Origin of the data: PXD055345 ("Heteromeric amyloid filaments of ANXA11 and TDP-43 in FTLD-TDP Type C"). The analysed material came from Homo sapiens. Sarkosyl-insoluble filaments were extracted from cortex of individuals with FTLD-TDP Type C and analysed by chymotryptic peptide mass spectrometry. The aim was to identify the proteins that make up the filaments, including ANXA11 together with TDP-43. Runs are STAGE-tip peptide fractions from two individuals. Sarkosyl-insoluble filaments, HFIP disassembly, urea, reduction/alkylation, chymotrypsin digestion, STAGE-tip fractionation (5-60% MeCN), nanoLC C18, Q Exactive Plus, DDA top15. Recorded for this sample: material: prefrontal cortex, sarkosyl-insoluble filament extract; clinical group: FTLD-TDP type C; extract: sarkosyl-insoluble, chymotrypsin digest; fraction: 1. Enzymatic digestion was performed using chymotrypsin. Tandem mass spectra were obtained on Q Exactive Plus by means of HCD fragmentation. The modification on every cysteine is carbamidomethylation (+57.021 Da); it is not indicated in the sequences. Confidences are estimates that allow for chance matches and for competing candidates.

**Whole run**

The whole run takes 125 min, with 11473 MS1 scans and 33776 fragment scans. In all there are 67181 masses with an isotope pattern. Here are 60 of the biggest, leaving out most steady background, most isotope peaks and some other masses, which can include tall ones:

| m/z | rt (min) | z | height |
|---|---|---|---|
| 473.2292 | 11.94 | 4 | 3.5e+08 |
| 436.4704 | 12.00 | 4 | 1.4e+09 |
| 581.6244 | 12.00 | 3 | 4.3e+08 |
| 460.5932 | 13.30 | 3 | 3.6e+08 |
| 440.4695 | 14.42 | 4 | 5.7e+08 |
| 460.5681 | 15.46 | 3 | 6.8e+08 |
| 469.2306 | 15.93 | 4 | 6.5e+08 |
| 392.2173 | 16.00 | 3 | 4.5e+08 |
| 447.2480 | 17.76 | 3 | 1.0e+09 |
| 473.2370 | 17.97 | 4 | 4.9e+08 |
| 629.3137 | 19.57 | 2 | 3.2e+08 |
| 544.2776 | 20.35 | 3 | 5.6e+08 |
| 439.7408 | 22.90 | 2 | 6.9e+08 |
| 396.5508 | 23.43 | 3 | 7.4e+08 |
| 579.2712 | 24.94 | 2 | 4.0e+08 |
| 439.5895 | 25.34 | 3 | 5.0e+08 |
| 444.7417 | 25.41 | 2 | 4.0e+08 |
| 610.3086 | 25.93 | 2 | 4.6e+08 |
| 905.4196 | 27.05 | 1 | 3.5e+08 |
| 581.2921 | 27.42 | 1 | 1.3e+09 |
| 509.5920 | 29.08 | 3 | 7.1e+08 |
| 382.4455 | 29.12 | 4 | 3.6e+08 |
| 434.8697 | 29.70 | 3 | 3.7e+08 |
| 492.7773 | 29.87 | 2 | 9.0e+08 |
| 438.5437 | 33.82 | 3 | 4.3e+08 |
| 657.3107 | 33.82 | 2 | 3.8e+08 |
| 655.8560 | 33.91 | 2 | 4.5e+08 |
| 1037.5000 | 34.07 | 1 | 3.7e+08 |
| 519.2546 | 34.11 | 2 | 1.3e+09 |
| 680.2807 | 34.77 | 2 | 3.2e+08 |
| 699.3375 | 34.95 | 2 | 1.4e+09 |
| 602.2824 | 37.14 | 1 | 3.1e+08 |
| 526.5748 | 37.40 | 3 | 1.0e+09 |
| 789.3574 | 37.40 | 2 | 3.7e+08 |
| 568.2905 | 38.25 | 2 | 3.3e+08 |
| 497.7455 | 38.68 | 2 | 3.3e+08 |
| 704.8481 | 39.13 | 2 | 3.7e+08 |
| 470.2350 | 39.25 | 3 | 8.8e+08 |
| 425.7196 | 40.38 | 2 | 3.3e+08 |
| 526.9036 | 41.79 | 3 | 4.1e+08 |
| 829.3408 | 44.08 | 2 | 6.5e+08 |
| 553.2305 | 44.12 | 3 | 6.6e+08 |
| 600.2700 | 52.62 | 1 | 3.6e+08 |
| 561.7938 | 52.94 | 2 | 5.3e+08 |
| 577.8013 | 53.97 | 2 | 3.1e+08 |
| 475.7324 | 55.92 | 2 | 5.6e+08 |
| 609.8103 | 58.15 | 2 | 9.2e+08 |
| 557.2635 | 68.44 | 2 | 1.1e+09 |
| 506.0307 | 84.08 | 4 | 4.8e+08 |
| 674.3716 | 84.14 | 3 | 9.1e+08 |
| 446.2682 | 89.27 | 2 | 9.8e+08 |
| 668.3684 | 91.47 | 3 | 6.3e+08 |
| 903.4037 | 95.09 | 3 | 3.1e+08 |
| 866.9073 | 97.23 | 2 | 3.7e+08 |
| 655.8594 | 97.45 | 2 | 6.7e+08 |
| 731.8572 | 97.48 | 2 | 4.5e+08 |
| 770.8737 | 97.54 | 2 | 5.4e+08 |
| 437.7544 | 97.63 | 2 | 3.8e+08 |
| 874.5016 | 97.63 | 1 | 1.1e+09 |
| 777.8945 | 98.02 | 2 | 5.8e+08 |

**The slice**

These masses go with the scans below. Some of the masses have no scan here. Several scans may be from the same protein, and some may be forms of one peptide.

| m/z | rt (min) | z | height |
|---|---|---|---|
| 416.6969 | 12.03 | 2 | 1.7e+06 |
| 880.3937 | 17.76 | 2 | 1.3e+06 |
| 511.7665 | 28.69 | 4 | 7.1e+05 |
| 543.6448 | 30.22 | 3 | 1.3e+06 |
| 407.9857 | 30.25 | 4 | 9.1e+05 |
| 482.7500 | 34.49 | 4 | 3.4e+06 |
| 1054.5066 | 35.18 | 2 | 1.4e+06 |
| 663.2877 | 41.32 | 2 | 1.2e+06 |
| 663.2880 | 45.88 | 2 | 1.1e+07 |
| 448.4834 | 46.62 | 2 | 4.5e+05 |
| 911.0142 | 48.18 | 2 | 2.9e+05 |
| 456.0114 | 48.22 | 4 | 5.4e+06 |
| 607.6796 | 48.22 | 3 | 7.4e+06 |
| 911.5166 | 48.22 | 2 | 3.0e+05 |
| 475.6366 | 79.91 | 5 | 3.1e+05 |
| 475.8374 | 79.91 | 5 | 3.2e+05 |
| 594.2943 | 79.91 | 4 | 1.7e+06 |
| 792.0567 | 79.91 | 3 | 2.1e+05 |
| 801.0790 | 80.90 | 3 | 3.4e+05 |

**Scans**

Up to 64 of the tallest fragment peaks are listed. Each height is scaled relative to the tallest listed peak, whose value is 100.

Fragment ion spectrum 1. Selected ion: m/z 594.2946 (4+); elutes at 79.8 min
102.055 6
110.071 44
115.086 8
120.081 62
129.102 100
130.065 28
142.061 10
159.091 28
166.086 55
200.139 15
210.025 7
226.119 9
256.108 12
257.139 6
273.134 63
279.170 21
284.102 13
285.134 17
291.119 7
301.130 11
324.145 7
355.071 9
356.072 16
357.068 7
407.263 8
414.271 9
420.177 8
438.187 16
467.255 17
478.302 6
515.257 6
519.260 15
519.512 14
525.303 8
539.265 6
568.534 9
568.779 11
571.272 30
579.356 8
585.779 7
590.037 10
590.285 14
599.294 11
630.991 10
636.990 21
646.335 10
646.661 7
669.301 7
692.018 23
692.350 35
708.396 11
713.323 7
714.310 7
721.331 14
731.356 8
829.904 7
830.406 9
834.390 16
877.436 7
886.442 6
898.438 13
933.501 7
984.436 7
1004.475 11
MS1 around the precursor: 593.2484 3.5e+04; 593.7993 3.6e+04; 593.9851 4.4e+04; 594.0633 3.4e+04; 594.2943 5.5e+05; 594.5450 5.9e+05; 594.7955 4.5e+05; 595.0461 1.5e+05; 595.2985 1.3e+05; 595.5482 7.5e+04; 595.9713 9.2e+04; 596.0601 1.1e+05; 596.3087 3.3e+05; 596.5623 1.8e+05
Assignment: NWHFEVNDRKDPQETAKLF
Conf.: secure, 99%
Protein: Major vault protein (MVP, Q14764)
Fragment ions: 102.055 [E immonium], 110.071 [H immonium], 120.081 [F immonium], 159.091 [W immonium], 166.086 [y1], 200.139 [AK internal], 226.119 [PQ internal], 257.139 [HF-CO internal], 273.134 [a2], 279.170 [y2], 284.102 [b2-NH3], 285.134 [HF internal], 301.130 [b2], 324.145 [WH internal], 407.263 [y3], 414.271 [TAKL internal], 420.177 [b3-H2O], 438.187 [b3], 467.255 [y8++], 478.302 [y4], 515.257 [DRKD internal], 519.260 [y17++++], 519.512 [y17++++ isotope], 579.356 [y5], 590.037 [precursor-NH3++++], 590.285 [precursor-NH3++++ isotope], 646.335 [y16+++], 692.018 [y17+++], 692.350 [y17+++ isotope], 708.396 [y6], 714.310 [b5], 721.331 [b11++], 886.442 [y15-H2O++], 933.501 [y8], 984.436 [b16++]

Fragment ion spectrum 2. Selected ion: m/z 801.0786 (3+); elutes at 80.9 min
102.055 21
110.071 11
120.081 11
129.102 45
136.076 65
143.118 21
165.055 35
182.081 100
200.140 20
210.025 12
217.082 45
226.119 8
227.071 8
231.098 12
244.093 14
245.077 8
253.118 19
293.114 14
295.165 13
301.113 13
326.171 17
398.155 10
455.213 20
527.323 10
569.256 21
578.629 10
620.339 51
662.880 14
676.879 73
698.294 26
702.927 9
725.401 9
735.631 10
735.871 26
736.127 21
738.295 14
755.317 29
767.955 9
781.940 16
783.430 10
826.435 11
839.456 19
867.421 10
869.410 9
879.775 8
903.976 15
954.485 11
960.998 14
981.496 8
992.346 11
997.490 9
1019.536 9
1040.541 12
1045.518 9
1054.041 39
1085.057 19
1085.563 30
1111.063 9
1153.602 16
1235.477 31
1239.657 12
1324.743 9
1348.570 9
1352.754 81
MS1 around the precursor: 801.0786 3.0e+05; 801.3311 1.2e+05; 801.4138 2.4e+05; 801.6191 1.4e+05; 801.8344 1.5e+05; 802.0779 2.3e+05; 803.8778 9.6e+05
Assignment: AKVEVVEERQAIPLDENEGIY
Conf.: secure, 99%
Protein: Major vault protein (MVP, Q14764)
Fragment ions: 102.055 [E immonium], 136.076 [Y immonium], 182.081 [y1], 200.140 [b2], 217.082 [DE-CO internal], 244.093 [EN internal], 245.077 [DE internal], 295.165 [y2], 301.113 [NEG internal], 326.171 [PLD internal], 455.213 [PLDE internal], 527.323 [b5], 569.256 [PLDEN internal], 620.339 [b11++], 676.879 [b12++], 698.294 [PLDENE internal], 725.401 [b13++], 781.940 [b14++], 839.456 [b15++], 903.976 [b16++], 960.998 [b17++], 1045.518 [b19-NH3++], 1054.041 [b19++], 1239.657 [b11], 1352.754 [b12]

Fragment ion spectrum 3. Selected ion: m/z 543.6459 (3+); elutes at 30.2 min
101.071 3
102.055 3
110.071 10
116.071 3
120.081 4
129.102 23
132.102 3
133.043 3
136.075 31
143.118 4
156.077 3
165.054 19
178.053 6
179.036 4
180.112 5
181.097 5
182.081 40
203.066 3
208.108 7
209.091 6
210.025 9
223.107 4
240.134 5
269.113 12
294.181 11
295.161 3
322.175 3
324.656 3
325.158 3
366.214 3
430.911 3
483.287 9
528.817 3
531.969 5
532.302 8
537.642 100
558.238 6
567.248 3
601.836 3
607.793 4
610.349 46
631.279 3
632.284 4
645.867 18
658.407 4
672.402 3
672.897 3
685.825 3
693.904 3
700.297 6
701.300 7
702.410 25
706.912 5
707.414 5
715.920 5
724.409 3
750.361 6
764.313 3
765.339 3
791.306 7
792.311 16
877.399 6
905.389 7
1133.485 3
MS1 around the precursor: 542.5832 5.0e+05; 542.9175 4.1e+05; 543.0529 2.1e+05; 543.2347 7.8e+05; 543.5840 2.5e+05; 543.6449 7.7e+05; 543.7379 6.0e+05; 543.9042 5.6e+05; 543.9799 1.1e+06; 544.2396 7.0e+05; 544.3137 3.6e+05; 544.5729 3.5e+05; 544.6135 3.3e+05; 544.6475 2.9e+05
Assignment: QPLAPRNKTRVVSY
Conf.: probable, 90%
Protein: Major vault protein (MVP, Q14764)
Fragment ions: 101.071 [a1], 136.075 [Y immonium], 182.081 [y1], 208.108 [b2-H2O], 209.091 [b2-NH3], 269.113 [y2], 322.175 [b3-NH3], 430.911 [y11+++], 537.642 [precursor-H2O+++], 601.836 [y10-NH3++], 610.349 [y10++], 645.867 [y11++], 672.402 [b12-NH3++], 702.410 [y12++], 715.920 [b13-NH3++]

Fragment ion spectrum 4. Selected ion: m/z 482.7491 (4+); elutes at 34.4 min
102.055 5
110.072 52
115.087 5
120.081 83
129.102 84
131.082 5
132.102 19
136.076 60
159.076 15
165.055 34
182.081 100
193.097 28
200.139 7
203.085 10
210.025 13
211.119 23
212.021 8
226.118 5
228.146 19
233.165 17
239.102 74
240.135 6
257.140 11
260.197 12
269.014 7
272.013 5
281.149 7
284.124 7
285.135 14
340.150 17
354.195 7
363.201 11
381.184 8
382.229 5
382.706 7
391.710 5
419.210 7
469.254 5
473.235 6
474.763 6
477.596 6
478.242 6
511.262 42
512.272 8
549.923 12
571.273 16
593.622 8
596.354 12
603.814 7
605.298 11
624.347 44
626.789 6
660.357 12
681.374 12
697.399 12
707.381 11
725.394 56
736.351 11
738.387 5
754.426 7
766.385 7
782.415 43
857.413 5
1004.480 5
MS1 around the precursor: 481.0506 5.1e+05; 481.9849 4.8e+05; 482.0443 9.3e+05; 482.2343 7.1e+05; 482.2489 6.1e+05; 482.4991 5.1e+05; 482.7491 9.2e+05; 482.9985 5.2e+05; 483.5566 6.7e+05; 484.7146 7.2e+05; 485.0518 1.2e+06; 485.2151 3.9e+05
Assignment: HFEVNDRKDPQETAKL as its M+1 isotope
Conf.: favoured, 70%
Protein: Major vault protein (MVP, Q14764), if the peptide is right
Fragment ions: 102.055 [E immonium], 110.072 [H immonium], 120.081 [F immonium], 132.102 [y1], 257.140 [a2], 260.197 [y2], 285.135 [b2], 381.184 [b9+++], 478.242 [precursor-NH3++++], 571.273 [b9++]

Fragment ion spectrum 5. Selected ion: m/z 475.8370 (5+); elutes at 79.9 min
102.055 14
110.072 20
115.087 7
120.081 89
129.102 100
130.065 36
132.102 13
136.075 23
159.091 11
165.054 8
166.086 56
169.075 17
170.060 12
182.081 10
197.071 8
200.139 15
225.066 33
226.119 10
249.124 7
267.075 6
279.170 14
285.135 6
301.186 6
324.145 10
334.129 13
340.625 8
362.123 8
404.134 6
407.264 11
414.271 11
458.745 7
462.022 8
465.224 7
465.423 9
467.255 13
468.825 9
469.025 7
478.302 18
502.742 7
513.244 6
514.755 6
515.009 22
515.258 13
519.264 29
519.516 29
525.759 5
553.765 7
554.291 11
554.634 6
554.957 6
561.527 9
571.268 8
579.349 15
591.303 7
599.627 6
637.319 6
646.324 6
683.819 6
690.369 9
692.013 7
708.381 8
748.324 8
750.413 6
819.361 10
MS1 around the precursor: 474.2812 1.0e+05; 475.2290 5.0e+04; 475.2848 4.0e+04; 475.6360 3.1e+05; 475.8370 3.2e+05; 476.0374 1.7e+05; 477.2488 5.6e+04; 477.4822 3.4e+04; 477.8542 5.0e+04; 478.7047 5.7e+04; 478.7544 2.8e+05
Assignment: NWHFEVNDRKDPQETAKLF as its M+1 isotope
Conf.: probable, 95%
Protein: Major vault protein (MVP, Q14764)
Fragment ions: 102.055 [E immonium], 110.072 [H immonium], 120.081 [F immonium], 159.091 [W immonium], 166.086 [y1], 279.170 [y2], 301.186 [TAK internal], 407.264 [y3], 414.271 [TAKL internal], 458.745 [y8-NH3++], 467.255 [y8++], 478.302 [y4], 513.244 [HFEV internal], 515.258 [DRKD internal], 554.291 [y14+++], 579.349 [y5], 646.324 [y16+++], 692.013 [y17+++]

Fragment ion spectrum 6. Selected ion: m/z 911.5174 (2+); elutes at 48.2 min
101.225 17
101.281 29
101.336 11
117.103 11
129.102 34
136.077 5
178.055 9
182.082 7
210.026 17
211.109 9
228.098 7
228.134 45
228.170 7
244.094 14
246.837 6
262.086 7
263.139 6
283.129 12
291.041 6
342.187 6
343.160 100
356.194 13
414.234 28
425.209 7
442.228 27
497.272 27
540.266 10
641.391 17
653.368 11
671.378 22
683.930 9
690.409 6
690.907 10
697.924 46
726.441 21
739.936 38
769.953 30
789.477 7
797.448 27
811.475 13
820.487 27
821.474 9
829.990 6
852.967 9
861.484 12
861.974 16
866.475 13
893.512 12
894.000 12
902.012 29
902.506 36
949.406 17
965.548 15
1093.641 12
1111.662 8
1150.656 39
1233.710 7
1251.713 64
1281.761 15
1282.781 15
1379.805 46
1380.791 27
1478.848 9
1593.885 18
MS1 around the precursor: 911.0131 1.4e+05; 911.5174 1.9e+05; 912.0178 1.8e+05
Assignment: VQDVKTGKVRAVIGSTY as its M+1 isotope
Conf.: secure, 99%
Protein: Major vault protein (MVP, Q14764)
Fragment ions: 136.077 [Y immonium], 182.082 [y1], 211.109 [b2-NH3], 228.134 [b2], 228.170 [VK internal], 244.094 [QD internal], 283.129 [y2], 343.160 [b3], 414.234 [a4], 425.209 [b4-NH3], 442.228 [b4], 540.266 [y5], 641.391 [b12++], 653.368 [b6-H2O], 671.378 [b6], 690.409 [y13++], 690.907 [y13++ isotope], 697.924 [b13++], 726.441 [b14++], 739.936 [y14++], 769.953 [b15++], 797.448 [y15++], 811.475 [b16-H2O++], 820.487 [b16++], 852.967 [y16-NH3++], 861.484 [y16++], 866.475 [y8], 902.012 [precursor-H2O++], 902.506 [precursor-NH3++], 965.548 [y9], 1093.641 [y10], 1111.662 [b10], 1150.656 [y11], 1233.710 [y12-H2O], 1251.713 [y12], 1281.761 [b12], 1379.805 [y13], 1478.848 [y14], 1593.885 [y15]

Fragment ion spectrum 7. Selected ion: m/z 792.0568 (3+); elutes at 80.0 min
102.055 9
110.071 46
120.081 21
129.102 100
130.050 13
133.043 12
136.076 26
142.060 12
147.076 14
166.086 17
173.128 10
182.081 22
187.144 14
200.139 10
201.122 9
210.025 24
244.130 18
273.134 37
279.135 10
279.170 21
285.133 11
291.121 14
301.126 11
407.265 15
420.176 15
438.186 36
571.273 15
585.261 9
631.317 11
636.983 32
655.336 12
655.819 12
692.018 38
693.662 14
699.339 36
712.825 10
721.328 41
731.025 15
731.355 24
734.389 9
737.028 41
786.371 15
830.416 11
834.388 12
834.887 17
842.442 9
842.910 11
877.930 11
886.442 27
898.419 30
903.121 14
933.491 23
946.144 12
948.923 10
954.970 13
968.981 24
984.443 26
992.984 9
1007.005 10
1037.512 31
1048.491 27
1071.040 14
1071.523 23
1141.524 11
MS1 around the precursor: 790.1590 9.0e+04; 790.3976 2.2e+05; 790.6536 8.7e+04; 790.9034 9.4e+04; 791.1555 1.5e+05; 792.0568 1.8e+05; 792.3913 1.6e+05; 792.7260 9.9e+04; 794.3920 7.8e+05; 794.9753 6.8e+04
The same neutral mass as scan 1, in a different charge state and at about the same time. Recurring here: scan 1's b2, b3, b11++, b16++, y1, y2, y3 and y8.
Assignment: NWHFEVNDRKDPQETAKLF
Conf.: secure, 99%
Protein: Major vault protein (MVP, Q14764)
Fragment ions: 102.055 [E immonium], 110.071 [H immonium], 120.081 [F immonium], 166.086 [y1], 273.134 [a2], 279.170 [y2], 301.126 [b2], 407.265 [y3], 420.176 [b3-H2O], 438.186 [b3], 585.261 [b4], 655.336 [PQETAK internal], 712.825 [b11-NH3++], 721.328 [b11++], 786.371 [precursor-NH3+++], 886.442 [y15-H2O++], 898.419 [b14++], 933.491 [y8], 948.923 [b15++], 968.981 [y16++], 984.443 [b16++], 1037.512 [y17++], 1048.491 [b17++]

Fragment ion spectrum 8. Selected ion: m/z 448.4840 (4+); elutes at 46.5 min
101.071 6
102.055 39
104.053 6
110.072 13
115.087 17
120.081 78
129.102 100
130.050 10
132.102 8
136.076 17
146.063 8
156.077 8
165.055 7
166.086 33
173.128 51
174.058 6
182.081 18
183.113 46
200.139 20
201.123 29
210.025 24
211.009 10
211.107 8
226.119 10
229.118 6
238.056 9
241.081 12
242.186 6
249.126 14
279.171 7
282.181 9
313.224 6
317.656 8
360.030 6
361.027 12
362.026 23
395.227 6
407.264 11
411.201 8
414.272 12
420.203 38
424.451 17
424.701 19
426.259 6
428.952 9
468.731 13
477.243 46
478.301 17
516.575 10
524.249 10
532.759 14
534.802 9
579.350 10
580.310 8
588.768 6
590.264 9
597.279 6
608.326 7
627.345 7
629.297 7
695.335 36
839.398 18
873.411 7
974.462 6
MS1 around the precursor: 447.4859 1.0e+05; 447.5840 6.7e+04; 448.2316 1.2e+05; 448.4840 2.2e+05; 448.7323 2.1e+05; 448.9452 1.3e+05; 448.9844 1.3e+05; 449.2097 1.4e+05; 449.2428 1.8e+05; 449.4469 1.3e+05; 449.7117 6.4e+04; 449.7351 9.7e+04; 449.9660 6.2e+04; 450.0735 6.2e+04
Assignment: EVNDRKDPQETAKLF as its M+1 isotope
Conf.: probable, 90%
Protein: Major vault protein (MVP, Q14764)
Fragment ions: 101.071 [Q immonium], 102.055 [a1], 120.081 [F immonium], 166.086 [y1], 201.123 [a2], 211.107 [b2-H2O], 229.118 [b2], 279.171 [y2], 313.224 [AKL internal], 407.264 [y3], 414.272 [TAKL internal], 420.203 [b7-H2O++], 468.731 [b8-H2O++], 478.301 [y4], 532.759 [b9-H2O++], 579.350 [y5], 597.279 [b10-H2O++], 839.398 [b7-H2O]

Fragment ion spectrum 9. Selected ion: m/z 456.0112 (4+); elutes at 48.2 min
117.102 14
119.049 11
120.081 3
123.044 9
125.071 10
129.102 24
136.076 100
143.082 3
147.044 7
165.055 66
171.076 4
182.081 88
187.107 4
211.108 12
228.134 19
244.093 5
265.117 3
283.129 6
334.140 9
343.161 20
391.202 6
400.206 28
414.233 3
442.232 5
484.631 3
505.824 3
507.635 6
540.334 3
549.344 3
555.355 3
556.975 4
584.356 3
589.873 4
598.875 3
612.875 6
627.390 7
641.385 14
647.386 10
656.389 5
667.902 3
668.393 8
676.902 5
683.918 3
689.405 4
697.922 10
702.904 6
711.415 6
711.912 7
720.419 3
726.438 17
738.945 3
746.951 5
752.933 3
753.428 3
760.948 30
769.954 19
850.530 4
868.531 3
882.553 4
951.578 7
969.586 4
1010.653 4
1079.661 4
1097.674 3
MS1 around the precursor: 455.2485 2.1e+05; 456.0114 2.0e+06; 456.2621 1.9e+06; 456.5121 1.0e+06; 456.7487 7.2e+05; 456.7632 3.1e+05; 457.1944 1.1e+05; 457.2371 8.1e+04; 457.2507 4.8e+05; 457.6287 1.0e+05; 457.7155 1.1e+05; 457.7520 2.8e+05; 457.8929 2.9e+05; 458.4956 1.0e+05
Assignment: VQDVKTGKVRAVIGSTY
Conf.: secure, 99%
Protein: Major vault protein (MVP, Q14764)
Fragment ions: 136.076 [Y immonium], 182.081 [y1], 211.108 [b2-NH3], 228.134 [b2], 244.093 [QD internal], 265.117 [y2-H2O], 283.129 [y2], 343.161 [b3], 414.233 [a4], 442.232 [b4], 484.631 [b14+++], 641.385 [b12++], 697.922 [b13++], 726.438 [b14++], 760.948 [b15-H2O++], 769.954 [b15++]

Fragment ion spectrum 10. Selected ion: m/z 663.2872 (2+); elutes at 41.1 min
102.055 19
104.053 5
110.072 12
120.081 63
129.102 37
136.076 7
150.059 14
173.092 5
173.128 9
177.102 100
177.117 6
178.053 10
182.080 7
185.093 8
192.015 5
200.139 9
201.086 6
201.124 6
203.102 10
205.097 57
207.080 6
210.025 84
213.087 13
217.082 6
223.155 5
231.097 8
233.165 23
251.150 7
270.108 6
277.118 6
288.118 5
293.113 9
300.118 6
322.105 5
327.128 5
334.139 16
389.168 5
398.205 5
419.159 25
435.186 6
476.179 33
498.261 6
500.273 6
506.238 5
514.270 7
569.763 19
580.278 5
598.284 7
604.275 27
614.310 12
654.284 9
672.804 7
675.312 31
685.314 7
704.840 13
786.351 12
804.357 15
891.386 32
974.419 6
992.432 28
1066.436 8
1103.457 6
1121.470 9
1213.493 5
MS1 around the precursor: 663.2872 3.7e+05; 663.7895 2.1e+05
Assignment: GFETSEAKGPDGM
Conf.: secure, 99%
Protein: Major vault protein (MVP, Q14764)
Fragment ions: 102.055 [E immonium], 104.053 [M immonium], 120.081 [F immonium], 150.059 [y1], 173.092 [EA-CO internal], 177.102 [a2], 185.093 [PD-CO internal], 200.139 [AK internal], 201.086 [EA internal], 203.102 [ET-CO internal], 205.097 [b2], 207.080 [y2], 213.087 [PD internal], 217.082 [SE internal], 231.097 [ET internal], 270.108 [GPD internal], 277.118 [FE internal], 288.118 [SEA internal], 322.105 [y3], 327.128 [GPDG internal], 334.139 [b3], 389.168 [TSEA internal], 398.205 [KGPD internal], 419.159 [y4], 435.186 [b4], 476.179 [y5], 604.275 [y6], 654.284 [precursor-H2O++], 675.312 [y7], 786.351 [y8-H2O], 804.357 [y8], 891.386 [y9], 974.419 [y10-H2O], 992.432 [y10], 1103.457 [y11-H2O], 1121.470 [y11]

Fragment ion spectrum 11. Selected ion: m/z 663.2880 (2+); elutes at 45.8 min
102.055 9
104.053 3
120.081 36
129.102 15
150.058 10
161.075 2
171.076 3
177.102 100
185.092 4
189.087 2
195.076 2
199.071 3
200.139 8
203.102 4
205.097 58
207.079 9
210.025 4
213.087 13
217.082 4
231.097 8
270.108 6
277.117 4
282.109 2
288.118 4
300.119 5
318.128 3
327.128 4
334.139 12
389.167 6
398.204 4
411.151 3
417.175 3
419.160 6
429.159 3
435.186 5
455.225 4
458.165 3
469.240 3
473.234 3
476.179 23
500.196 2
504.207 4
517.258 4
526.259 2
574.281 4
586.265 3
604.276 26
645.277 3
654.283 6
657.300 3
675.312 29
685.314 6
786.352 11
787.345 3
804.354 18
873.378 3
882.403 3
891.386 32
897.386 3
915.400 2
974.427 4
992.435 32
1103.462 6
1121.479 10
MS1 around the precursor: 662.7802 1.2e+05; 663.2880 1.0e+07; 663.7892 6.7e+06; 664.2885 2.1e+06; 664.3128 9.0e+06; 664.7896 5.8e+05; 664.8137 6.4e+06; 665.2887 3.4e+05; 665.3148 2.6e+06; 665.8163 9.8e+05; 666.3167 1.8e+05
Same precursor as scan 10, but 5 min later. The peaks in common include scan 10's y4, y5, y6, y7, y8, y9, y10 and y11.
Assignment: GFETSEAKGPDGM
Conf.: secure, 99%
Protein: Major vault protein (MVP, Q14764)
Fragment ions: 102.055 [E immonium], 104.053 [M immonium], 120.081 [F immonium], 150.058 [y1], 171.076 [TS-H2O internal], 177.102 [a2], 185.092 [PD-CO internal], 189.087 [TS internal], 199.071 [SE-H2O internal], 200.139 [AK internal], 203.102 [ET-CO internal], 205.097 [b2], 207.079 [y2], 213.087 [PD internal], 217.082 [SE internal], 231.097 [ET internal], 270.108 [GPD internal], 277.117 [FE internal], 288.118 [SEA internal], 300.119 [ETS-H2O internal], 318.128 [ETS internal], 327.128 [GPDG internal], 334.139 [b3], 389.167 [TSEA internal], 398.204 [KGPD internal], 417.175 [b4-H2O], 419.160 [y4], 435.186 [b4], 458.165 [y5-H2O], 476.179 [y5], 504.207 [b5-H2O], 586.265 [y6-H2O], 604.276 [y6], 654.283 [precursor-H2O++], 657.300 [y7-H2O], 675.312 [y7], 804.354 [y8], 873.378 [y9-H2O], 891.386 [y9], 974.427 [y10-H2O], 992.435 [y10], 1103.462 [y11-H2O], 1121.479 [y11]

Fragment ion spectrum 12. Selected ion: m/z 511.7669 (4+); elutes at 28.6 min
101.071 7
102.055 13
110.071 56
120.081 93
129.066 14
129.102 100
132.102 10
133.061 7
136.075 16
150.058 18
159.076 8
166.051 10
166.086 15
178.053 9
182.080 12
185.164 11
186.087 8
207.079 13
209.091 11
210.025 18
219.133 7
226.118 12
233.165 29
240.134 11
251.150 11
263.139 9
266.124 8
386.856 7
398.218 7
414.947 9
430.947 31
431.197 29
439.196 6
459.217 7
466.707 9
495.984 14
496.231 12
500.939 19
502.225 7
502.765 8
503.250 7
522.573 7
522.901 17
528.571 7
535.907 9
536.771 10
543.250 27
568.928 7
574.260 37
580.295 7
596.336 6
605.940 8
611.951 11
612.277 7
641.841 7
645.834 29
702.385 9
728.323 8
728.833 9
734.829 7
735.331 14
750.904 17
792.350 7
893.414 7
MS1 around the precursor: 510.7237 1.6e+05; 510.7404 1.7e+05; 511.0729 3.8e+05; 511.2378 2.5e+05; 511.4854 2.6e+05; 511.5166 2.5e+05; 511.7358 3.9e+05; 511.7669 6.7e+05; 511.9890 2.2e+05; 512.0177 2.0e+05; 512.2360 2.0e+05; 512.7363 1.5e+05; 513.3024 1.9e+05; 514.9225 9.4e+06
Assignment: NKGQDPLADRGEKDTAKSL as its M+1 isotope
Conf.: probable, 90%
Protein: Major vault protein (MVP, Q14764)
Fragment ions: 101.071 [Q immonium], 102.055 [E immonium], 132.102 [y1], 219.133 [y2], 226.118 [b2-NH3], 500.939 [y14+++], 543.250 [b5], 645.834 [y12++], 750.904 [y14++]

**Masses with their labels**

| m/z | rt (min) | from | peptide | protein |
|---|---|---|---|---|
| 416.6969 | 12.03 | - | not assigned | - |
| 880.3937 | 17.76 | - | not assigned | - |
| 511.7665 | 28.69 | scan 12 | NKGQDPLADRGEKDTAKSL as its M+1 isotope | MVP |
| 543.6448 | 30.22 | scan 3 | QPLAPRNKTRVVSY | MVP |
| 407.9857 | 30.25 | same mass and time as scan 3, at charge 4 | QPLAPRNKTRVVSY | MVP |
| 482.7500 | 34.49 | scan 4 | HFEVNDRKDPQETAKL as its M+1 isotope (uncertain) | MVP, if the peptide is right |
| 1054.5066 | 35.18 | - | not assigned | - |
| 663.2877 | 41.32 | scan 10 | GFETSEAKGPDGM | MVP |
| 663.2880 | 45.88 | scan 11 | GFETSEAKGPDGM | MVP |
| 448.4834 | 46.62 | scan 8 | EVNDRKDPQETAKLF as its M+1 isotope | MVP |
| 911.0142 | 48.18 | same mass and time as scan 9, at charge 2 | VQDVKTGKVRAVIGSTY | MVP |
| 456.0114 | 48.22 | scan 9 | VQDVKTGKVRAVIGSTY | MVP |
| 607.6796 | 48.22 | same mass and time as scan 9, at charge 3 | VQDVKTGKVRAVIGSTY | MVP |
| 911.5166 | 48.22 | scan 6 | VQDVKTGKVRAVIGSTY as its M+1 isotope | MVP |
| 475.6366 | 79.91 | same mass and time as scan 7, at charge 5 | NWHFEVNDRKDPQETAKLF | MVP |
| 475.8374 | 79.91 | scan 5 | NWHFEVNDRKDPQETAKLF as its M+1 isotope | MVP |
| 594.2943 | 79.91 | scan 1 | NWHFEVNDRKDPQETAKLF | MVP |
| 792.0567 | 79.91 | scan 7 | NWHFEVNDRKDPQETAKLF | MVP |
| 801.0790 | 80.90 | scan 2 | AKVEVVEERQAIPLDENEGIY | MVP |

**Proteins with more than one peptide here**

- Scans 1, 2, 3, 5, 6, 7, 8, 9, 10, 11 and 12: 7 peptides of Major vault protein (MVP, Q14764). These scans cover residues 369-406, 428-460, 544-562 and 605-617 of its 893 residues. Scan 4 may belong here too.